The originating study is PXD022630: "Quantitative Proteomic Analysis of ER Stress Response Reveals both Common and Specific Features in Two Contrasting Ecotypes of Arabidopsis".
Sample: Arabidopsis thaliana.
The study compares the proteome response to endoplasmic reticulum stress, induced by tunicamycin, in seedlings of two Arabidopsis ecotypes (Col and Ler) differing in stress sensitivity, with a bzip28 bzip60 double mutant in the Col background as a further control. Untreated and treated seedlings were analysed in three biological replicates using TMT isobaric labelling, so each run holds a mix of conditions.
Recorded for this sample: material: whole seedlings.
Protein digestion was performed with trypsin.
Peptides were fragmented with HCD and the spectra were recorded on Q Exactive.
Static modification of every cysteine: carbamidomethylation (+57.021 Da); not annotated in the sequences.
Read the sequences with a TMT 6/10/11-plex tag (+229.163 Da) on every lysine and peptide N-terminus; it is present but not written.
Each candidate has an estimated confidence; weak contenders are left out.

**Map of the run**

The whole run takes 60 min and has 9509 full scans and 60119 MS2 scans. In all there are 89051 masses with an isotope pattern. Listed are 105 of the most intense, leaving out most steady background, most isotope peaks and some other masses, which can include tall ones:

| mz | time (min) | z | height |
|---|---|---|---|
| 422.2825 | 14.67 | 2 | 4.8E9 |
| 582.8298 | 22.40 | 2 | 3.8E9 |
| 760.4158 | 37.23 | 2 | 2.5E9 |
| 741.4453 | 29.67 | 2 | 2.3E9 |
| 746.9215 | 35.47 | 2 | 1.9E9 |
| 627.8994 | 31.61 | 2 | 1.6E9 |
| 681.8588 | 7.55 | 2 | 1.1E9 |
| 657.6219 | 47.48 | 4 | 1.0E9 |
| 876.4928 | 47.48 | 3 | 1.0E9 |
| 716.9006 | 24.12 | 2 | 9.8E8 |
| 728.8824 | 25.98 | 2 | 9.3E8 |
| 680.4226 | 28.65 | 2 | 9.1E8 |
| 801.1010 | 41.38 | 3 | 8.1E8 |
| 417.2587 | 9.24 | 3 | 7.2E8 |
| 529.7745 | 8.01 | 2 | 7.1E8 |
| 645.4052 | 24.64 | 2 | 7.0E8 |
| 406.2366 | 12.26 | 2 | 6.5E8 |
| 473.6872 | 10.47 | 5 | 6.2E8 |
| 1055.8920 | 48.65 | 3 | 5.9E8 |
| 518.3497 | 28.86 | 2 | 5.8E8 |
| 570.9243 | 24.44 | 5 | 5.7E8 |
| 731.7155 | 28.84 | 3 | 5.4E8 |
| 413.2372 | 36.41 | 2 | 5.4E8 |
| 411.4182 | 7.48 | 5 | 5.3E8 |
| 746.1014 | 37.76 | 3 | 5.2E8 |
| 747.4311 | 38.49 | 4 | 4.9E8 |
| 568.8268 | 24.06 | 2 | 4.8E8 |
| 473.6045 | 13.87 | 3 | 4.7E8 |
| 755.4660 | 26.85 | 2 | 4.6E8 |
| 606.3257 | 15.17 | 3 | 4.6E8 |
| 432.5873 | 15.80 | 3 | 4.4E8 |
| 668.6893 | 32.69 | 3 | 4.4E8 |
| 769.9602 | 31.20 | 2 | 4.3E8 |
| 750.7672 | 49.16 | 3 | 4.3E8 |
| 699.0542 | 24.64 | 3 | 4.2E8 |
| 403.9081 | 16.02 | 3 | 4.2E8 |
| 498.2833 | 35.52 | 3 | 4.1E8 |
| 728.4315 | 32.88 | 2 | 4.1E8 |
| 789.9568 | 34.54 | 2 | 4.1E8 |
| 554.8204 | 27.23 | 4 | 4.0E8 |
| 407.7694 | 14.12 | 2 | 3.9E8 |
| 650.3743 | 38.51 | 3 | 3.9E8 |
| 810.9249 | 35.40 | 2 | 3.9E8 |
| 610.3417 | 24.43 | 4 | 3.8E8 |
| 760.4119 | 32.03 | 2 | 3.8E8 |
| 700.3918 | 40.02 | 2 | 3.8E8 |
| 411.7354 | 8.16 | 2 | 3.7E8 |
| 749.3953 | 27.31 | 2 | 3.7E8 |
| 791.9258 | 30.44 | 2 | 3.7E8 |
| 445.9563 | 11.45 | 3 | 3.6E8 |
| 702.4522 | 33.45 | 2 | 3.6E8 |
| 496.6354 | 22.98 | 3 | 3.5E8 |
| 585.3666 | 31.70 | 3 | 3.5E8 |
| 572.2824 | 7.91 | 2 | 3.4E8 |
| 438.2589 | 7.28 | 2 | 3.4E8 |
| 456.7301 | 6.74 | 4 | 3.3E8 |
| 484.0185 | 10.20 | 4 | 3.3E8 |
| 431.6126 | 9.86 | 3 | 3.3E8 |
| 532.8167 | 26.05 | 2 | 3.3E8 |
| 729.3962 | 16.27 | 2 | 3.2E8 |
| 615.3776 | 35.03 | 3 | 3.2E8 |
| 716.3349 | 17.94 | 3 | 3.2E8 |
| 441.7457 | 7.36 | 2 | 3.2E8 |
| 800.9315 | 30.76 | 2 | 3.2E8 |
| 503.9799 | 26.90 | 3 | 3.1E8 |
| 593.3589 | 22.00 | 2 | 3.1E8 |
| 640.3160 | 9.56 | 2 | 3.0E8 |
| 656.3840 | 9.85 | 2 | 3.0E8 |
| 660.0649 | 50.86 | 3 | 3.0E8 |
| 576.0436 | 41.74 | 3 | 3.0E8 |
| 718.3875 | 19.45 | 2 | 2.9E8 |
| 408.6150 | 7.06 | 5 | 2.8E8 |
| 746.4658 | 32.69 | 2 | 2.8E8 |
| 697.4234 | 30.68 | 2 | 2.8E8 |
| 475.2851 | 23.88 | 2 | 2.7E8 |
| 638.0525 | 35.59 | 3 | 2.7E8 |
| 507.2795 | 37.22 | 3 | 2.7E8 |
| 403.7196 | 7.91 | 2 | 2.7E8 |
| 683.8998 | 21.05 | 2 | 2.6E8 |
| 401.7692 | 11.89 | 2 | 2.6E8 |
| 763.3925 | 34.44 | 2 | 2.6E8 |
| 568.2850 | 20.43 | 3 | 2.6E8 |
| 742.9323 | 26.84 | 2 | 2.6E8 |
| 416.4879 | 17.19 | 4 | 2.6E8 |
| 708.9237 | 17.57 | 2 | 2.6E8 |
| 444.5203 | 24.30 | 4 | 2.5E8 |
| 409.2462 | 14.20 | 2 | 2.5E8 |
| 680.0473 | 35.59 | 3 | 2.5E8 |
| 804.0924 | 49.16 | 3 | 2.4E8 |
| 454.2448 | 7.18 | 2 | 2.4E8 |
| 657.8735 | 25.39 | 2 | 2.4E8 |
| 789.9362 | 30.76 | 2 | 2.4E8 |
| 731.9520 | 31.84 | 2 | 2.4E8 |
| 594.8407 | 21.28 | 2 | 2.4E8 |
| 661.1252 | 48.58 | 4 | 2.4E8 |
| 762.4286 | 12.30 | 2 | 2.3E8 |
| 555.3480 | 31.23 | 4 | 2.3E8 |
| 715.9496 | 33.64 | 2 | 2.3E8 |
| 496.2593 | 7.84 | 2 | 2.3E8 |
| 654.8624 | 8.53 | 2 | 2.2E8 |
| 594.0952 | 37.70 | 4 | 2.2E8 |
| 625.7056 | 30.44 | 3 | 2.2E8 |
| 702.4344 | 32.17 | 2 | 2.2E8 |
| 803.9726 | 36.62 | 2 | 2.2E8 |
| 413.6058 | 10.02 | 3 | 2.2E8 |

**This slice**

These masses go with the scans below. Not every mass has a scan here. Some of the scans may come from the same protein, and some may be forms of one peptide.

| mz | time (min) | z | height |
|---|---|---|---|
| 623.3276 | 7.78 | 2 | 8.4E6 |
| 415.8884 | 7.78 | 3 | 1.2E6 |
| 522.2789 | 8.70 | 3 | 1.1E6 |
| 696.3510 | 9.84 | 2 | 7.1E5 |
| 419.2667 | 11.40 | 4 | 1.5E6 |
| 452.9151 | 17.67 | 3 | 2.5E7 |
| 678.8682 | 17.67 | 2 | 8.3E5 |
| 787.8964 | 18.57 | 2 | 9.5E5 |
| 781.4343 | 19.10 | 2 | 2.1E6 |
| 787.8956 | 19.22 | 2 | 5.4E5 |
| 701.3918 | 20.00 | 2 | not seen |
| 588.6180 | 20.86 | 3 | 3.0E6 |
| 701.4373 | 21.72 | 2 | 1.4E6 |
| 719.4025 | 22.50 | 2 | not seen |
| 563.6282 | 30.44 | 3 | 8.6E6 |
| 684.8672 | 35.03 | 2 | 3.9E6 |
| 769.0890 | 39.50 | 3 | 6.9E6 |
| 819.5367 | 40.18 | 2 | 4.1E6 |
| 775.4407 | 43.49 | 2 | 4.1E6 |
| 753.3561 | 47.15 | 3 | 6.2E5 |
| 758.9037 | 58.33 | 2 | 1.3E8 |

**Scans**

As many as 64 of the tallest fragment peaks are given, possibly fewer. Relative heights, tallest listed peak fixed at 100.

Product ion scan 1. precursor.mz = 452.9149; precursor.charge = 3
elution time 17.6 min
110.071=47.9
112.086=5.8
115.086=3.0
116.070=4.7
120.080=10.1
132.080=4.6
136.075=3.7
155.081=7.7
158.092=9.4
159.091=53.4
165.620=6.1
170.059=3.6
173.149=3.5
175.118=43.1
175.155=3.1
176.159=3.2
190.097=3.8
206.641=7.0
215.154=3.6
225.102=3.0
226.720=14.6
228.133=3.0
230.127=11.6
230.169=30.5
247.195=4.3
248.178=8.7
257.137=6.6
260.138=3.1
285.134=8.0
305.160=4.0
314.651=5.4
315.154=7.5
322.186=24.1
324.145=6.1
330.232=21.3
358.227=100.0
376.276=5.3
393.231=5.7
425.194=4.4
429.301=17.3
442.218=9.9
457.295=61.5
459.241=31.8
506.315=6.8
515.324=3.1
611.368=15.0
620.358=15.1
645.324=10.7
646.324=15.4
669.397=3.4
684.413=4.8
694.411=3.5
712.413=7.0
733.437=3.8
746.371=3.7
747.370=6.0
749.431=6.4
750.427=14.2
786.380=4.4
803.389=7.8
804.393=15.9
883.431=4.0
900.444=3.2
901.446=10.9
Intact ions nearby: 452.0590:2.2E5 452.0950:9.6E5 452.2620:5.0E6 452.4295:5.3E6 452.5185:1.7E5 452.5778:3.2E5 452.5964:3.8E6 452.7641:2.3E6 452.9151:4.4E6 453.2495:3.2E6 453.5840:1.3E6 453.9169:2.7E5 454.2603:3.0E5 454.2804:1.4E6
Ranking:
  QVPGTWHFR | 99%
Ions assigned: y1+ at 175.118; y2+ at 322.186; y3+ at 459.241; y3++ at 230.127; y4+ at 645.324; y5+ at 746.371; y6+ at 803.389; y7+ at 900.444; b1+ at 358.227; b2+ at 457.295; b4+ at 611.368; b5+ at 712.413; y1-NH3+ at 158.092; y2-NH3+ at 305.160; y3-NH3+ at 442.218; y4-NH3++ at 314.651; b5-H2O+ at 694.411; a1+ at 330.232; a2+ at 429.301; a5+ at 684.413; int. PG at 155.081; int. HF-CO at 257.137; int. HF at 285.134; int. WH at 324.145; int. TWH at 425.194; imm(H) at 110.071; imm(R-NH3) at 112.086; imm(F) at 120.080; imm(W) at 159.091; cleaved tag at 230.169

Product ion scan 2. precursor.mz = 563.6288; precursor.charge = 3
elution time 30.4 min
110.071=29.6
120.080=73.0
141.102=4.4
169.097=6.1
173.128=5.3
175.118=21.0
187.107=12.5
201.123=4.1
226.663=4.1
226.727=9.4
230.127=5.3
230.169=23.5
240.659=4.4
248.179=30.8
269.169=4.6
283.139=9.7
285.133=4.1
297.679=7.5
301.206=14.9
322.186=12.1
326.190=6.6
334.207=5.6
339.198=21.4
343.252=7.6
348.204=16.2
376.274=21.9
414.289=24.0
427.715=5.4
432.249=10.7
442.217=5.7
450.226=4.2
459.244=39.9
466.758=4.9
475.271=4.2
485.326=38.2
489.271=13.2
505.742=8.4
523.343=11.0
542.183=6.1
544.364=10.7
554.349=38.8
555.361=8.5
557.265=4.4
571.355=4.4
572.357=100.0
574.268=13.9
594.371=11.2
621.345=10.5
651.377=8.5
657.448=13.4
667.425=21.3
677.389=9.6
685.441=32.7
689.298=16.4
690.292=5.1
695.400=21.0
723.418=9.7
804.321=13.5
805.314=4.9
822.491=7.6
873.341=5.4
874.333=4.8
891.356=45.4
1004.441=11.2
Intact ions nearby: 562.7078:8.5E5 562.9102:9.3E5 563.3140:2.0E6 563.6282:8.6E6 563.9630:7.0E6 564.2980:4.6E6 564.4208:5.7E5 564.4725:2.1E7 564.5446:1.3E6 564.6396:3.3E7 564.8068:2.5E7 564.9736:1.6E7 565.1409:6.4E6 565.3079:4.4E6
Ranking:
  AIASLLSDDDHFR | 99%
Ions assigned: y1+ at 175.118; y2+ at 322.186; y3+ at 459.244; y3++ at 230.127; y4+ at 574.268; y5+ at 689.298; y6+ at 804.321; y7+ at 891.356; y8+ at 1004.441; b1+ at 301.206; b2+ at 414.289; b3+ at 485.326; b4+ at 572.357; b5+ at 685.441; y3-NH3+ at 442.217; y7-H2O+ at 873.341; y7-NH3+ at 874.333; b4-H2O+ at 554.349; b5-H2O+ at 667.425; a4+ at 544.364; a5+ at 657.448; int. SL-CO at 173.128; int. SL at 201.123; int. HF at 285.133; imm(H) at 110.071; imm(F) at 120.080; cleaved tag at 230.169; b4-H2O+ isotope at 555.361; y5+ isotope at 690.292; y6+ isotope at 805.314

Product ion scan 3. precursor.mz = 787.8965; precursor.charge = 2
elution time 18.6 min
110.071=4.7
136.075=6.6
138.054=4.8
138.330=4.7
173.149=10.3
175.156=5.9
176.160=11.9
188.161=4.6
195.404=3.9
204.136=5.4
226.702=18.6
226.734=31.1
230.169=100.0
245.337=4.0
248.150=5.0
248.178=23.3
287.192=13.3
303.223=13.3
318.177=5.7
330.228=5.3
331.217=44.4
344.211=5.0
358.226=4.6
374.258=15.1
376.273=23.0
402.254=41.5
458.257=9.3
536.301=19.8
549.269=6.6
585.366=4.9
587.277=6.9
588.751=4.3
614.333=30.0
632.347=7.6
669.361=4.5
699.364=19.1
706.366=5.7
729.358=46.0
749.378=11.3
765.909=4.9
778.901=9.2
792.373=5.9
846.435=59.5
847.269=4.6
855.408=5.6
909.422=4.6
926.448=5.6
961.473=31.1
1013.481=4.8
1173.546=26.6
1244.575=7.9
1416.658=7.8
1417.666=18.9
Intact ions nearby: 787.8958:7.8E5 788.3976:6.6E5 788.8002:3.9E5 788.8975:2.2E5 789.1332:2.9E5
Ranking:
  TAPDN[Deamidated]FYCK | 99%
Ions assigned: y1+ at 376.273; y2+ at 536.301; y3+ at 699.364; y4+ at 846.435; y5+ at 961.473; y7+ at 1173.546; y7++ at 587.277; y8+ at 1244.575; b1+ at 331.217; b2+ at 402.254; b4+ at 614.333; b5+ at 729.358; a1+ at 303.223; a2+ at 374.258; precursor-H2O++ at 778.901; imm(Y) at 136.075; cleaved tag at 230.169

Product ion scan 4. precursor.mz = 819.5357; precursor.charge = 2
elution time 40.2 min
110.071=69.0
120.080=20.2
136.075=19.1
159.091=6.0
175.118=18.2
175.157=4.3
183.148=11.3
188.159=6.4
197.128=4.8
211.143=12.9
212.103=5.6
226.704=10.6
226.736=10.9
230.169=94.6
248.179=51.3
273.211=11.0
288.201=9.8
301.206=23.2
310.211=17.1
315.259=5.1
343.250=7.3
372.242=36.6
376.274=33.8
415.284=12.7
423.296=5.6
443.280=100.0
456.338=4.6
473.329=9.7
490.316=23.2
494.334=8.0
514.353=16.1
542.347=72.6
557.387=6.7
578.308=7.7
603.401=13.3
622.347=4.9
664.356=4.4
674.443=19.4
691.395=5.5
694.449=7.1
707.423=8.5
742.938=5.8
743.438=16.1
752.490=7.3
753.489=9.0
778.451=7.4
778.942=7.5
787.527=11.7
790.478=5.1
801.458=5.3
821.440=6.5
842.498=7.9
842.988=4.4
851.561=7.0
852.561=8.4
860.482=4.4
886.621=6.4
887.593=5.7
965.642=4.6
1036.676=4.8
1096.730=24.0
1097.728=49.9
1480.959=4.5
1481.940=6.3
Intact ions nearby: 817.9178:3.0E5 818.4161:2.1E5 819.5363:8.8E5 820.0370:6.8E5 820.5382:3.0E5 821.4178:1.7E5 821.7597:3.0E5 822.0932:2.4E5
Ranking:
  AAAVPIVIAINK | 99%
Ions assigned: y1+ at 376.274; y2+ at 490.316; y3+ at 603.401; y4+ at 674.443; y5+ at 787.527; y8+ at 1096.730; b1+ at 301.206; b2+ at 372.242; b3+ at 443.280; b4+ at 542.347; b6+ at 752.490; b7+ at 851.561; a1+ at 273.211; a3+ at 415.284; a4+ at 514.353; int. VPI at 310.211; int. PIVI at 423.296; int. PIVIA at 494.334; cleaved tag at 230.169

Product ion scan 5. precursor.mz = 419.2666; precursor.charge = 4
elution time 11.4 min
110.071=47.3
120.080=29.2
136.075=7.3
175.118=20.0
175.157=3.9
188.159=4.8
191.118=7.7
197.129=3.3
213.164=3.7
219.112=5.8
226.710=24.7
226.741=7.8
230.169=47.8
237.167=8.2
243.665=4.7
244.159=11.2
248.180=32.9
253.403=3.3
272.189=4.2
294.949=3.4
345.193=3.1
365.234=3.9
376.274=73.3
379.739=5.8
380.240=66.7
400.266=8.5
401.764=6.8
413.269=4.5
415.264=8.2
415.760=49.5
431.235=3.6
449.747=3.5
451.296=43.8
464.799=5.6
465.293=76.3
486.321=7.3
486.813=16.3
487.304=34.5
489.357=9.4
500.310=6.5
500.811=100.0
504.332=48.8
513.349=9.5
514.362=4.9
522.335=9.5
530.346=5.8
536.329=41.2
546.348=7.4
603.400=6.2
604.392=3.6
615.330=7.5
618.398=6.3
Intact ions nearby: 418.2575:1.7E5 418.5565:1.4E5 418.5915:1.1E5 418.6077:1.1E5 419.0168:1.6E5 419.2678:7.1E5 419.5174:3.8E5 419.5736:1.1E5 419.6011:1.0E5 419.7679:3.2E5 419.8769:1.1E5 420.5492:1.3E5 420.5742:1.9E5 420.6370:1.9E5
Ranking:
  KGDAVAAVQK | 99%
Ions assigned: y1+ at 376.274; y2+ at 504.332; y3+ at 603.400; b3++ at 380.240; b4++ at 415.760; b5++ at 465.293; b6++ at 500.811; b7++ at 536.329; y2-H2O+ at 486.321; y2-NH3+ at 487.304; y2-NH3++ at 244.159; cleaved tag at 230.169

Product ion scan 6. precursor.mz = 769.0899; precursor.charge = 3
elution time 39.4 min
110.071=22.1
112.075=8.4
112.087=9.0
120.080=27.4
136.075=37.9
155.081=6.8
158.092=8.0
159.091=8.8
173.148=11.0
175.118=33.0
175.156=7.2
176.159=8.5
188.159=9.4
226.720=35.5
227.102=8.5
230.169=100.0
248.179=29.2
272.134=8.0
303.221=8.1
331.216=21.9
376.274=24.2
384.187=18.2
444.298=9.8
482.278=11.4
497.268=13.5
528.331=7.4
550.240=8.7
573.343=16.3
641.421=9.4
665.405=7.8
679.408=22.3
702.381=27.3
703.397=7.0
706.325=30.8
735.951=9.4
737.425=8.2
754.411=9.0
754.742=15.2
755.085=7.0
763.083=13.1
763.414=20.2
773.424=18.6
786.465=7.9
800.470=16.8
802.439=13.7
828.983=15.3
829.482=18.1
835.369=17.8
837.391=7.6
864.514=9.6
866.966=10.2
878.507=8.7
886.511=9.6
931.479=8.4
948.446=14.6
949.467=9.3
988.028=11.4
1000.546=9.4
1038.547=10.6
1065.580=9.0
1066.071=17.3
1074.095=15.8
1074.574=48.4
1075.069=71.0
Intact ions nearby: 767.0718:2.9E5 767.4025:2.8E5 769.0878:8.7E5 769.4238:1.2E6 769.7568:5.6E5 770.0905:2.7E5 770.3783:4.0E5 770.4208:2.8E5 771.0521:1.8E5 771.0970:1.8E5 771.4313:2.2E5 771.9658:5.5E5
Ranking:
  TLEEALNKLEGVTCNR | 99%
Ions assigned: y1+ at 175.118; y4+ at 550.240; y6+ at 706.325; y7+ at 835.369; y8+ at 948.446; y12++ at 802.439; y13++ at 866.966; y14++ at 931.479; y15++ at 988.028; b1+ at 331.216; b2+ at 444.298; b3+ at 573.343; b4+ at 702.381; b5+ at 773.424; b6+ at 886.511; b7+ at 1000.546; b8++ at 679.408; b9++ at 735.951; b10++ at 800.470; b11++ at 828.983; b12++ at 878.507; b15++ at 1066.071; y1-NH3+ at 158.092; y2-NH3+ at 272.134; a1+ at 303.221; precursor-H2O+++ at 763.083; precursor-NH3+++ at 763.414; imm(R-NH3) at 112.087; cleaved tag at 230.169; b4+ isotope at 703.397; b11++ isotope at 829.482

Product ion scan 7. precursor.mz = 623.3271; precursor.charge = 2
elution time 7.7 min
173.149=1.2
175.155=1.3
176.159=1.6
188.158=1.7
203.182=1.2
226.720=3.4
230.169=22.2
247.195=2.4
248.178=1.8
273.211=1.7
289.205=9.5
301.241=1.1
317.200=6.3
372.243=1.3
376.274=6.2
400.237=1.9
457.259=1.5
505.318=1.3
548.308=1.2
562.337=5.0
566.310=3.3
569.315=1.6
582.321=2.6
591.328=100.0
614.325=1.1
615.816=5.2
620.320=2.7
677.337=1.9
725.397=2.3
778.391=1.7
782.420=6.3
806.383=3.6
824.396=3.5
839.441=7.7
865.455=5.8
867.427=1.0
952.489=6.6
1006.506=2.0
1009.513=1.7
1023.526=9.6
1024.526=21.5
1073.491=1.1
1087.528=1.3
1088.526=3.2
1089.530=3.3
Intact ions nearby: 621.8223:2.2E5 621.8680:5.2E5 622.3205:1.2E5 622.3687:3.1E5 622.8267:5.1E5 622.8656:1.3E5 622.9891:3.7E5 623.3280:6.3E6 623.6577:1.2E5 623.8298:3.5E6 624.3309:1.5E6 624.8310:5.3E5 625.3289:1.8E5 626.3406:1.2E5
Ranking:
  SM[Oxidation]GYGEK | 90%
Ions assigned: y1+ at 376.274; y2+ at 505.318; y3+ at 562.337; y4+ at 725.397; y5+ at 782.420; b1+ at 317.200; y6-CH4SO+ at 865.455; b2-CH4SO+ at 400.237; b3-CH4SO+ at 457.259; b4-CH4SO+ at 620.320; b5-CH4SO+ at 677.337; b6-CH4SO+ at 806.383; a1+ at 289.205; precursor-CH4SO++ at 591.328; precursor-H2O++ at 614.325; cleaved tag at 230.169

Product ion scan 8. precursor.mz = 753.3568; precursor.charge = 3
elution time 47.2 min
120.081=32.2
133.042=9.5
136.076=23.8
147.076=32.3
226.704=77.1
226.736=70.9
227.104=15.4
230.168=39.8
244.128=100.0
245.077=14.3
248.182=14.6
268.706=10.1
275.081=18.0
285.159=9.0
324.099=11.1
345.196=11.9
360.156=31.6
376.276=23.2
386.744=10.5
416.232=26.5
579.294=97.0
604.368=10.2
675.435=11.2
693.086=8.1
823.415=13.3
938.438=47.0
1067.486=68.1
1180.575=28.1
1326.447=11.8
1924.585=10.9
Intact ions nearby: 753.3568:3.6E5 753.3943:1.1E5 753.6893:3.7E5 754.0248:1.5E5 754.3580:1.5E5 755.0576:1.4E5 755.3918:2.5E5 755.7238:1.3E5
Ranking:
  DAYPFDEIIYCNIGNPQ | 99%
Ions assigned: y1+ at 147.076; y2+ at 244.128; b1+ at 345.196; b2+ at 416.232; b3+ at 579.294; b5+ at 823.415; b6+ at 938.438; b7+ at 1067.486; b8+ at 1180.575; y2-NH3+ at 227.104; int. DE at 245.077; int. CN at 275.081; int. NIG at 285.159; int. YC at 324.099; int. PFD at 360.156; imm(F) at 120.081; imm(C(cam)) at 133.042; imm(Y) at 136.076; cleaved tag at 230.168

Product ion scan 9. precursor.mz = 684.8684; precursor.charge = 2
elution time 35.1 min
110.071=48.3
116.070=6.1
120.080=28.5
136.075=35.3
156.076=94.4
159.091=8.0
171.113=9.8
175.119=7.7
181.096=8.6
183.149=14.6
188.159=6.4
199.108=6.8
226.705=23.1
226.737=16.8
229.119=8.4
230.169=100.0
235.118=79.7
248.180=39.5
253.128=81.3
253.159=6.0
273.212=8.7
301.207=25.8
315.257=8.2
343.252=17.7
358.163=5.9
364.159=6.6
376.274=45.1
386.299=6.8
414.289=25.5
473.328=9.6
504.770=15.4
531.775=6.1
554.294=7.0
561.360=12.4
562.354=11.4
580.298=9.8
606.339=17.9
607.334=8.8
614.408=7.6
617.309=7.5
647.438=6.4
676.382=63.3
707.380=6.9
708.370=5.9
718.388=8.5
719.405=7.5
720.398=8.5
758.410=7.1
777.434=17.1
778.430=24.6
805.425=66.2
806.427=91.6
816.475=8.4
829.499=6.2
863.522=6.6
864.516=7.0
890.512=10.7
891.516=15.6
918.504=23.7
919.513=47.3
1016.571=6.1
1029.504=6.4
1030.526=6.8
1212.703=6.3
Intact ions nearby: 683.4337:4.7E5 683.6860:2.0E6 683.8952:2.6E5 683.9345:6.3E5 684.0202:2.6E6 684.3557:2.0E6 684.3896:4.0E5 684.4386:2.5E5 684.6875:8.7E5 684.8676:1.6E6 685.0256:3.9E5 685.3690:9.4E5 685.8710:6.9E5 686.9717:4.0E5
Ranking:
  ALFDELPTPH | 99%
Ions assigned: y1+ at 156.076; y2+ at 253.128; b1+ at 301.207; b2+ at 414.289; b3+ at 561.360; b4+ at 676.382; b5+ at 805.425; b6+ at 918.504; y2-H2O+ at 235.118; a1+ at 273.212; a5+ at 777.434; a6+ at 890.512; int. DEL at 358.163; imm(H) at 110.071; imm(F) at 120.080; cleaved tag at 230.169

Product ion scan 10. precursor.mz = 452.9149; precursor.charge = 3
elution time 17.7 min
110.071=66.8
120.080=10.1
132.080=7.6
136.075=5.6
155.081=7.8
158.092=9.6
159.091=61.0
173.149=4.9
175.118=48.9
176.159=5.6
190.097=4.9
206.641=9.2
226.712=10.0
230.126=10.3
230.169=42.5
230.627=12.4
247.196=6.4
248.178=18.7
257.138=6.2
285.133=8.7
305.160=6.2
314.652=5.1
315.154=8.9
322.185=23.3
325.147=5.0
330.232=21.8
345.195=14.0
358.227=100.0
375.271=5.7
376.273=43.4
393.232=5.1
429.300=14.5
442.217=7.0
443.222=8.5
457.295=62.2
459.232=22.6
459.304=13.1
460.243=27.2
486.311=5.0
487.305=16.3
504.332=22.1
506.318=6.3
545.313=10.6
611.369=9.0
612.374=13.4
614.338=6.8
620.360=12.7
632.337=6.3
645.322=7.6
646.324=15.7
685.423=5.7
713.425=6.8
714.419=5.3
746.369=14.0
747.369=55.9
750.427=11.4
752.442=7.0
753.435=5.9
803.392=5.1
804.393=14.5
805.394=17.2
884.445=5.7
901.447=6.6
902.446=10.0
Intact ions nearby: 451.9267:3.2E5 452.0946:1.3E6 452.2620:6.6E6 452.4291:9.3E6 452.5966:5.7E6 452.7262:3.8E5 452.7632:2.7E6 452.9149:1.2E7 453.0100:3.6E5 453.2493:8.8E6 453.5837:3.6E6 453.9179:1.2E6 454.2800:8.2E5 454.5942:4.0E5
Same precursor as scan 1 and at about the same time. Shared peaks include scan 1's b2+, b4+, y1+, y2+, y3++, y4+, y5+ and y6+.
Ranking:
  QVPGTWHFR | 99%
Ions assigned: y1+ at 175.118; y2+ at 322.185; y3++ at 230.126; y4+ at 645.322; y5+ at 746.369; y6+ at 803.392; b1+ at 358.227; b2+ at 457.295; b4+ at 611.369; y1-NH3+ at 158.092; y2-NH3+ at 305.160; y3-NH3+ at 442.217; y4-NH3++ at 314.652; a1+ at 330.232; a2+ at 429.300; int. PG at 155.081; int. HF-CO at 257.138; int. HF at 285.133; imm(H) at 110.071; imm(F) at 120.080; imm(W) at 159.091; cleaved tag at 230.169

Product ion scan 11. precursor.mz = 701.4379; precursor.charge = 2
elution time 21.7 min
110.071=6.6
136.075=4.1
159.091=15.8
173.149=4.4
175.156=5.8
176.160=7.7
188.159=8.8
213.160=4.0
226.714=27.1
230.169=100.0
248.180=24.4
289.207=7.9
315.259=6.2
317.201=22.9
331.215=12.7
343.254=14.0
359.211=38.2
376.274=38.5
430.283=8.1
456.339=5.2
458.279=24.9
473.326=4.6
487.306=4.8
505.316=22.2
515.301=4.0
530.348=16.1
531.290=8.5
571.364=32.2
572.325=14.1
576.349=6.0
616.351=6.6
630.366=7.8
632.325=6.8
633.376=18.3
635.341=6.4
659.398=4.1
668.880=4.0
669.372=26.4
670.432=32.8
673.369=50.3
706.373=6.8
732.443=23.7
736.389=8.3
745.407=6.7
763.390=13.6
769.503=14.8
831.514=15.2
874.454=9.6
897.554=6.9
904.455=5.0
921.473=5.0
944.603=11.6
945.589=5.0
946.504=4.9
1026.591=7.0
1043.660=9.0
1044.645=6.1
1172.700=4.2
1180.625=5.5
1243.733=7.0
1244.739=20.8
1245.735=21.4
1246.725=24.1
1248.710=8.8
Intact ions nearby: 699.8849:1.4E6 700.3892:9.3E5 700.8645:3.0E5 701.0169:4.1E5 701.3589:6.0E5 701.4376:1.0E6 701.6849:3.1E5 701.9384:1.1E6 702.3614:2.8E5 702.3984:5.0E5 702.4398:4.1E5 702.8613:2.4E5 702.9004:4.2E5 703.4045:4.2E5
Ranking:
  EVLVVQEK | 99%
Ions assigned: y1+ at 376.274; y2+ at 505.316; y3+ at 633.376; y4+ at 732.443; y5+ at 831.514; y6+ at 944.603; y7+ at 1043.660; b1+ at 359.211; b2+ at 458.279; b3+ at 571.364; b4+ at 670.432; b5+ at 769.503; b6+ at 897.554; b7+ at 1026.591; y2-H2O+ at 487.306; y3-NH3+ at 616.351; a1+ at 331.215; a2+ at 430.283; cleaved tag at 230.169
Likely co-fragmented peptide: LCELEPGK, 2+, precursor 702.40. Ions: y3+ at 530.348; b3+ at 632.325; y4+ at 659.398; b4+ at 745.407; b5+ at 874.454

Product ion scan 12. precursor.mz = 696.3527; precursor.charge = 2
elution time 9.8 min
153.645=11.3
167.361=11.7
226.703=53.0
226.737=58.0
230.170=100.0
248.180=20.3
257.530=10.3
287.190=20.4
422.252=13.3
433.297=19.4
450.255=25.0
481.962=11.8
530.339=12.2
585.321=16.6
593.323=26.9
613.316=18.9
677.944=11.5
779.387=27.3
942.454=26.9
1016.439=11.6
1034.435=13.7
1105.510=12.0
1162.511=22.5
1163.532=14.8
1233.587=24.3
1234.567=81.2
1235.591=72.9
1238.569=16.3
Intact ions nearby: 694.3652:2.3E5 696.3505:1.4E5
Ranking:
  GYYGECGK | 99%
Ions assigned: y2+ at 433.297; y3+ at 593.323; y5+ at 779.387; y6+ at 942.454; y7+ at 1105.510; b1+ at 287.190; b2+ at 450.255; b3+ at 613.316; b7+ at 1016.439; a2+ at 422.252; a3+ at 585.321; cleaved tag at 230.170

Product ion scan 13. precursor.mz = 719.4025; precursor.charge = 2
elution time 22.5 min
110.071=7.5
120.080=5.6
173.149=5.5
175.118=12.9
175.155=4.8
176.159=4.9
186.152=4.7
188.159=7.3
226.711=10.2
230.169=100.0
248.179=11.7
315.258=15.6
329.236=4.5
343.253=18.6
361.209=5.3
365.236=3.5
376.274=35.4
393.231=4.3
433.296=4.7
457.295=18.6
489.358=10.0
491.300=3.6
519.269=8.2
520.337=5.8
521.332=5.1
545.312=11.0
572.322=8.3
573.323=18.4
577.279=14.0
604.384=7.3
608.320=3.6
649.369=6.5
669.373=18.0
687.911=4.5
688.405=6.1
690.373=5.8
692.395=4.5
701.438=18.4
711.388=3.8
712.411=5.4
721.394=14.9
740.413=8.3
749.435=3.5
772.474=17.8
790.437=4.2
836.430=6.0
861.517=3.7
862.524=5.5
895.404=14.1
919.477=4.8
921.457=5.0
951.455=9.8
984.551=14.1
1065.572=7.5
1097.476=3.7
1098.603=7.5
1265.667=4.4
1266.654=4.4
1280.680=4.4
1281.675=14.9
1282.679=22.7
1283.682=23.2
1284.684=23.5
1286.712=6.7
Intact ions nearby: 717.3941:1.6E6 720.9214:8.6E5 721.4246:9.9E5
Ranking:
  MTDLVEGSK | 90%
Ions assigned: y1+ at 376.274; y3+ at 520.337; y4+ at 649.369; y6+ at 861.517; b1+ at 361.209; b3+ at 577.279; b4+ at 690.373; cleaved tag at 230.169

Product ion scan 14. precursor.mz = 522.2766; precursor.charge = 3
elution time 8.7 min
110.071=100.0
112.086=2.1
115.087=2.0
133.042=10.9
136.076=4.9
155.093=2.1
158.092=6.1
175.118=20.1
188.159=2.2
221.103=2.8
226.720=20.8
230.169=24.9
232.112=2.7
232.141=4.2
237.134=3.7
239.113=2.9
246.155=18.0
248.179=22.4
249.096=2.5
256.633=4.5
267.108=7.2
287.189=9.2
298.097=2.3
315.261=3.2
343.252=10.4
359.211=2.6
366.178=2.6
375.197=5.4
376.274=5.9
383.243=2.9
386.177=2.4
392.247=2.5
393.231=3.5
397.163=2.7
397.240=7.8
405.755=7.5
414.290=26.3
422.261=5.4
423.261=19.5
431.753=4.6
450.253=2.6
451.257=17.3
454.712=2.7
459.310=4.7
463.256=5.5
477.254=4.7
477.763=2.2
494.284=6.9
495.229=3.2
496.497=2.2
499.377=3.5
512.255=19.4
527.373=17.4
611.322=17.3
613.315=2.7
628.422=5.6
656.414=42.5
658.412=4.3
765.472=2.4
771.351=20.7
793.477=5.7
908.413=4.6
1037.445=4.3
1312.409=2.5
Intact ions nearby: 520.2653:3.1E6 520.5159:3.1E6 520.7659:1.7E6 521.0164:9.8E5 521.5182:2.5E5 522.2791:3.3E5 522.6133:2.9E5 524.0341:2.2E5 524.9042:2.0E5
Ranking:
  LAIEHCVHEAR with an M+1 precursor | 99%
Ions assigned: y1+ at 175.118; y2+ at 246.155; y3+ at 375.197; y4+ at 512.255; y4++ at 256.633; y5+ at 611.322; y6+ at 771.351; y6++ at 386.177; y7+ at 908.413; y7++ at 454.712; y8+ at 1037.445; b1+ at 343.252; b2+ at 414.290; b3+ at 527.373; b4+ at 656.414; b5+ at 793.477; b5++ at 397.240; b6++ at 477.254; y1-NH3+ at 158.092; y4-NH3+ at 495.229; a1+ at 315.261; a3+ at 499.377; a4+ at 628.422; a5+ at 765.472; int. VH at 237.134; int. EH-CO at 239.113; int. EH-H2O at 249.096; int. EH at 267.108; int. HC at 298.097; int. VHE at 366.178; int. HCV at 397.163; imm(H) at 110.071; imm(R-NH3) at 112.086; imm(C(cam)) at 133.042; cleaved tag at 230.169; b6++ isotope at 477.763

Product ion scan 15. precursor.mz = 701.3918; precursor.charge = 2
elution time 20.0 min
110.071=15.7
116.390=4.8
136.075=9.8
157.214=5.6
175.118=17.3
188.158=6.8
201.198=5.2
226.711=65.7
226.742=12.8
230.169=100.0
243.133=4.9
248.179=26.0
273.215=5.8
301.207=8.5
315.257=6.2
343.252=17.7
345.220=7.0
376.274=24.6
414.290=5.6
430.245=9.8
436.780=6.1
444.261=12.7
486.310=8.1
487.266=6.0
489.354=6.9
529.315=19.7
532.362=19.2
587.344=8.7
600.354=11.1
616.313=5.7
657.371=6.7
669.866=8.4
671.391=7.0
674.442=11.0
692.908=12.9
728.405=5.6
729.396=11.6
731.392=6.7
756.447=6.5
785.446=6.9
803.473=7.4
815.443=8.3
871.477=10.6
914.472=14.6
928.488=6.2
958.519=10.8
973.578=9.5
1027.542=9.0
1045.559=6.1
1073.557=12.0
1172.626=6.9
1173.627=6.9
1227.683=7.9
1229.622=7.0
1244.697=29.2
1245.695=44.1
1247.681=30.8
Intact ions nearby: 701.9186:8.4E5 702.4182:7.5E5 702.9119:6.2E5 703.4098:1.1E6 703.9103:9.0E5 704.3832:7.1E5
Ranking:
  VDVQGSIEAVR | 90%
Ions assigned: y1+ at 175.118; y3+ at 345.220; y5+ at 587.344; y7+ at 731.392; y8++ at 430.245; y9+ at 958.519; y10+ at 1073.557; b2+ at 444.261; b4+ at 671.391; b5+ at 728.405; b6+ at 815.443; b7+ at 928.488; b10+ at 1227.683; y6-NH3+ at 657.371; cleaved tag at 230.169

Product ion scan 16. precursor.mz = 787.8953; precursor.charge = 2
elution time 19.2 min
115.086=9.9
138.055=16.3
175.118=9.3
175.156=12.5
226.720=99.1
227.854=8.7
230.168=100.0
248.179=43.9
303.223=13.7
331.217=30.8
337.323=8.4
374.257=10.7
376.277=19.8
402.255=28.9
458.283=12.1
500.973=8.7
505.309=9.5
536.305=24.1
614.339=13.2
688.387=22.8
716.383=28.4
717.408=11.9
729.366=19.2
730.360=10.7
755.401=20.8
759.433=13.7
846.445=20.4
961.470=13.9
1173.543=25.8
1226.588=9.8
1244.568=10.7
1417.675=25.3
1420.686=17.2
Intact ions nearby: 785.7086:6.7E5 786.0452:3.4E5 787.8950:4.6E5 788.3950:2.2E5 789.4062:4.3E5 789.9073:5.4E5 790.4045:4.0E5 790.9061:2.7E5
Same precursor as scan 3. Shared peaks include that scan's b4+, b5+, y1+, y2+, y4+, y5+, y7+ and y8+.
Ranking:
  TAPDN[Deamidated]FYCK | 99%
Ions assigned: y1+ at 376.277; y2+ at 536.305; y4+ at 846.445; y5+ at 961.470; y7+ at 1173.543; y8+ at 1244.568; b1+ at 331.217; b2+ at 402.255; b4+ at 614.339; b5+ at 729.366; y8-H2O+ at 1226.588; a1+ at 303.223; a2+ at 374.257; cleaved tag at 230.168; b5+ isotope at 730.360

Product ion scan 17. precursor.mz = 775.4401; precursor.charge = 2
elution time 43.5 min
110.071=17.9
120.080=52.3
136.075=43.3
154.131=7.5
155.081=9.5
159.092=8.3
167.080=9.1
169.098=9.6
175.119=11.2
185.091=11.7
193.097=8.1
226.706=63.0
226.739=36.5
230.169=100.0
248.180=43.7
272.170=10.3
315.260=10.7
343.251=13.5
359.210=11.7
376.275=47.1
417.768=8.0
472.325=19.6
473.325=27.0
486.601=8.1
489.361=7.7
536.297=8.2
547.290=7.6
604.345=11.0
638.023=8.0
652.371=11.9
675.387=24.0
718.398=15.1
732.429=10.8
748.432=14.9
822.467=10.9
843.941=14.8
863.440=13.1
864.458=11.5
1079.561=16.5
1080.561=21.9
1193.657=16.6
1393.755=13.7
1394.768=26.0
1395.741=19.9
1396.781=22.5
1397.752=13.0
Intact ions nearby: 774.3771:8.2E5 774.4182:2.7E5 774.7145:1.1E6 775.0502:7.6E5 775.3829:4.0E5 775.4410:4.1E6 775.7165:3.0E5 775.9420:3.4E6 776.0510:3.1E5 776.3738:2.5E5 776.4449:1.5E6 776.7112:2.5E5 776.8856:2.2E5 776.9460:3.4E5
Ranking: no confident match

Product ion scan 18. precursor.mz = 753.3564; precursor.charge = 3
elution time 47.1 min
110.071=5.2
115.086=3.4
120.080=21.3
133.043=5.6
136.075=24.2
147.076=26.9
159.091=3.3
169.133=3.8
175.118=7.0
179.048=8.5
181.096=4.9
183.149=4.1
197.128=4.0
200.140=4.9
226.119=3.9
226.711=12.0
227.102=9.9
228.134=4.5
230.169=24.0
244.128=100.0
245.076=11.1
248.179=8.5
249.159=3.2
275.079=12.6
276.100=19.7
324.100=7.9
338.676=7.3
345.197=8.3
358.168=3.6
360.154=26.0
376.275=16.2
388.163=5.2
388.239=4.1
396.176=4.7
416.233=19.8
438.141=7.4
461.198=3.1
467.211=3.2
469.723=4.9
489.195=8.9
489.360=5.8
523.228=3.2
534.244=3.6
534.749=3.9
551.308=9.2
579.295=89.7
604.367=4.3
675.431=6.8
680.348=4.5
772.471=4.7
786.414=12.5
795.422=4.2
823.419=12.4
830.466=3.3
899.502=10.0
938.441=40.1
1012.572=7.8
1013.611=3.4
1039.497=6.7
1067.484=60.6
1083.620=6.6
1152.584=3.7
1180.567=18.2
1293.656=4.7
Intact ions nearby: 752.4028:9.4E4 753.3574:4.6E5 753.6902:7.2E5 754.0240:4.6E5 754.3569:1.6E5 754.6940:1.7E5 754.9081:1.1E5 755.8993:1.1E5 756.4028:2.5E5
The same precursor as scan 8 and at about the same time. The peaks in common include that scan's b2+, b3+, b5+, b6+, b7+, b8+, y1+ and y2+.
Ranking:
  DAYPFDEIIYCNIGNPQ | 99%
Ions assigned: y1+ at 147.076; y2+ at 244.128; y3+ at 358.168; b1+ at 345.197; b2+ at 416.233; b3+ at 579.295; b5+ at 823.419; b6+ at 938.441; b7+ at 1067.484; b8+ at 1180.567; b9+ at 1293.656; y2-H2O+ at 226.119; y2-NH3+ at 227.102; a2+ at 388.239; a5+ at 795.422; a7+ at 1039.497; a8+ at 1152.584; int. NI-CO at 200.140; int. NI at 228.134; int. DE at 245.076; int. CN at 275.079; int. YC at 324.100; int. PFD at 360.154; int. CNI at 388.163; int. YCN at 438.141; int. PFDE at 489.195; imm(F) at 120.080; imm(C(cam)) at 133.043; imm(Y) at 136.075; cleaved tag at 230.169

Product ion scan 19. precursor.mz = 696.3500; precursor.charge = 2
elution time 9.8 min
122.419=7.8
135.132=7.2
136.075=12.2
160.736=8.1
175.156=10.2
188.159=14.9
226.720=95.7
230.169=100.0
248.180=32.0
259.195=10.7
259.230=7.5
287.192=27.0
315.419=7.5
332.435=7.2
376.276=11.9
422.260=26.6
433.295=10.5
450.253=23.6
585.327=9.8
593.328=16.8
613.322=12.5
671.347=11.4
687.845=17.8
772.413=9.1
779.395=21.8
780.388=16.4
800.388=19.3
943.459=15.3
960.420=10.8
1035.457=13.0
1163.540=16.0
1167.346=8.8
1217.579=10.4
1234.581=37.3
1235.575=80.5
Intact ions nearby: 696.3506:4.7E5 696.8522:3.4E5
The same precursor as scan 12 and at about the same time. Recurring here: that scan's b1+, b2+, b3+, y2+, y3+ and y5+.
Ranking:
  GYYGECGK | 99%
Ions assigned: y1+ at 376.276; y2+ at 433.295; y3+ at 593.328; y5+ at 779.395; b1+ at 287.192; b2+ at 450.253; b3+ at 613.322; a1+ at 259.195; a2+ at 422.260; a3+ at 585.327; precursor-NH3++ at 687.845; imm(Y) at 136.075; cleaved tag at 230.169; y5+ isotope at 780.388

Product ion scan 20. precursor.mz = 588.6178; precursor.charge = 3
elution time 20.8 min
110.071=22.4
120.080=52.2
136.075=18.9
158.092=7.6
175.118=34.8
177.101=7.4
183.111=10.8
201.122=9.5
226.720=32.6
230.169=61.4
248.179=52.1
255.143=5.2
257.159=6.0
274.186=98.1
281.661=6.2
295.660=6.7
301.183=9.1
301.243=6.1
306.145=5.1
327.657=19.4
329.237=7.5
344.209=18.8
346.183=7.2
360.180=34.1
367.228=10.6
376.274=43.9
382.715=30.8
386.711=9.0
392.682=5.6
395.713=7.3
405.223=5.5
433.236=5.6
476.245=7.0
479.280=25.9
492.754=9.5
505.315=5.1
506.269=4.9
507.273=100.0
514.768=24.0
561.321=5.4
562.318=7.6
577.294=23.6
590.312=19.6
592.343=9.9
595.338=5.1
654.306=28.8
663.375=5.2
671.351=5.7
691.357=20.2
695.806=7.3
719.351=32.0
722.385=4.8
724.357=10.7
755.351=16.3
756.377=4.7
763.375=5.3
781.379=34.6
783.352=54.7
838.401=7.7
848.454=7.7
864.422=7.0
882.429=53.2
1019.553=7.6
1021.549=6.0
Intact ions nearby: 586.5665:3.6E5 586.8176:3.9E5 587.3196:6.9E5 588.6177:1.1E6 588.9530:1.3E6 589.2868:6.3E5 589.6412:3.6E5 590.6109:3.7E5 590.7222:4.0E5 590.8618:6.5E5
Ranking:
  GGYM[Oxidation]EVTGFTSDVR | 99%
Ions assigned: y1+ at 175.118; y2+ at 274.186; y4+ at 476.245; y5+ at 577.294; y6+ at 724.357; y7+ at 781.379; b2+ at 344.209; b3+ at 507.273; b4+ at 654.306; b5+ at 783.352; b6+ at 882.429; y1-NH3+ at 158.092; y2-NH3+ at 257.159; y7-H2O+ at 763.375; b4-CH4SO+ at 590.312; b5-CH4SO+ at 719.351; a3+ at 479.280; a5+ at 755.351; int. VT-H2O at 183.111; int. VT at 201.122; int. TGF at 306.145; imm(F) at 120.080; imm(Y) at 136.075; cleaved tag at 230.169

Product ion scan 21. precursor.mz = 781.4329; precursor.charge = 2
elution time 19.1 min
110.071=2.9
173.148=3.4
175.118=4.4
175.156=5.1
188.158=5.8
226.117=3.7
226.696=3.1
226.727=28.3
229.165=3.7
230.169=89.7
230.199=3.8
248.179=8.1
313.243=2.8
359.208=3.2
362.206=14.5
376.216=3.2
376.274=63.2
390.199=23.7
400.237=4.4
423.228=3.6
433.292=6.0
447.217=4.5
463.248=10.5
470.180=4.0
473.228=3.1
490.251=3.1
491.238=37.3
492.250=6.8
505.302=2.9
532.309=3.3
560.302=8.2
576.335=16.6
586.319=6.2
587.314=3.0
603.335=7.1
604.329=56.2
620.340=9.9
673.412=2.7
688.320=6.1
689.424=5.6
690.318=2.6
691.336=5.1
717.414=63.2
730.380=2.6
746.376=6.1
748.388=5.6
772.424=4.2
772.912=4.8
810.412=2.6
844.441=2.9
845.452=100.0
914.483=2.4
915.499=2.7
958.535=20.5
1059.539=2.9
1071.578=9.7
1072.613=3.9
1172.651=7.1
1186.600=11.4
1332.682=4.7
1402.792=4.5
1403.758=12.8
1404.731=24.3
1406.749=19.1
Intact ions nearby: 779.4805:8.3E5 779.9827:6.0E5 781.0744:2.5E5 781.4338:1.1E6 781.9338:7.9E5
Ranking:
  CTILPQEDK | 99%
Ions assigned: y1+ at 376.274; y3+ at 620.340; y4+ at 748.388; y5+ at 845.452; y5++ at 423.228; y6+ at 958.535; y8+ at 1172.651; b1+ at 390.199; b2+ at 491.238; b3+ at 604.329; b4+ at 717.414; b7+ at 1071.578; b8+ at 1186.600; y4-H2O+ at 730.380; b2-H2O+ at 473.228; b3-H2O+ at 586.319; a1+ at 362.206; a2+ at 463.248; a3+ at 576.335; a4+ at 689.424; precursor-H2O++ at 772.424; precursor-NH3++ at 772.912; int. PQ at 226.117; int. PQED at 470.180; cleaved tag at 230.169; b3-H2O+ isotope at 587.314

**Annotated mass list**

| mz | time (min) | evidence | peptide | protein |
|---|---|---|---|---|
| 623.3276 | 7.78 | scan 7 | SM[Oxidation]GYGEK | ALAAT1 |
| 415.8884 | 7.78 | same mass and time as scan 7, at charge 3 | SM[Oxidation]GYGEK | ALAAT1 |
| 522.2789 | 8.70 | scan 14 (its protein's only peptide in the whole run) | LAIEHCVHEAR with an M+1 precursor | 3-oxoacyl-[acyl-carrier-protein] synthase-like protein (Q9LZ73) (rests on one peptide) |
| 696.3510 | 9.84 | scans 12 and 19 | GYYGECGK | ALAAT1 (or a close relative) |
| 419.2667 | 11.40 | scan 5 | KGDAVAAVQK | At1g17220 |
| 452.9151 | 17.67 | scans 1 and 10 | QVPGTWHFR | ALAAT1 (or a close relative) |
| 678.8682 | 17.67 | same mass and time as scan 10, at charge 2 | QVPGTWHFR | ALAAT1 (or a close relative) |
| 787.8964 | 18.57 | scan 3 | TAPDN[Deamidated]FYCK | ALAAT1 |
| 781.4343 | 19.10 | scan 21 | CTILPQEDK | ALAAT1 (or a close relative) |
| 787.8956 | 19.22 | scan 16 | TAPDN[Deamidated]FYCK | ALAAT1 |
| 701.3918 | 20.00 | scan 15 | VDVQGSIEAVR | At1g17220 |
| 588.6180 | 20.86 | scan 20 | GGYM[Oxidation]EVTGFTSDVR | ALAAT1 (or a close relative) |
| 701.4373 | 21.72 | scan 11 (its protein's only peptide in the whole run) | EVLVVQEK | NUDT2 (or a close relative) (rests on one peptide) |
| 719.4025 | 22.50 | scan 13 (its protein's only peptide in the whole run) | MTDLVEGSK | DIR13 (rests on one peptide) |
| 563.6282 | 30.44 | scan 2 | AIASLLSDDDHFR | 6,7-dimethyl-8-ribityllumazine synthase (Q9LHC4) |
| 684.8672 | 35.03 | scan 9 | ALFDELPTPH | 6,7-dimethyl-8-ribityllumazine synthase (Q9LHC4) |
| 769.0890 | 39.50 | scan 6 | TLEEALNKLEGVTCNR | ALAAT1 |
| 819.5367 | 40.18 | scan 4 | AAAVPIVIAINK | At1g17220 |
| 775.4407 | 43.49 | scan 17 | unassigned | - |
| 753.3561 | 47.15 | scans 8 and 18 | DAYPFDEIIYCNIGNPQ | ALAAT1 (or a close relative) |
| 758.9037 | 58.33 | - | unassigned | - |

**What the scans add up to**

- Scans 1, 3, 6, 7, 8, 10, 12, 16, 18, 19, 20 and 21: 8 peptides of Alanine aminotransferase 1, mitochondrial (ALAAT1, F4I7I0). These scans cover residues 102-118, 342-348, 361-368, 370-383, 438-453, 479-487 and 505-522 of its 543 residues. 5 of the peptides could also come from a close relative.
- Scans 2 and 9: 2 peptides of 6,7-dimethyl-8-ribityllumazine synthase (At3g32930, Q9LHC4). These scans cover residues 167-179 and 206-215 of its 249 residues.
- Scans 4, 5 and 15: 3 peptides of Translation initiation factor IF-2, chloroplastic (At1g17220, Q9SHI1). These scans cover residues 212-221, 602-613 and 817-827 of its 1026 residues.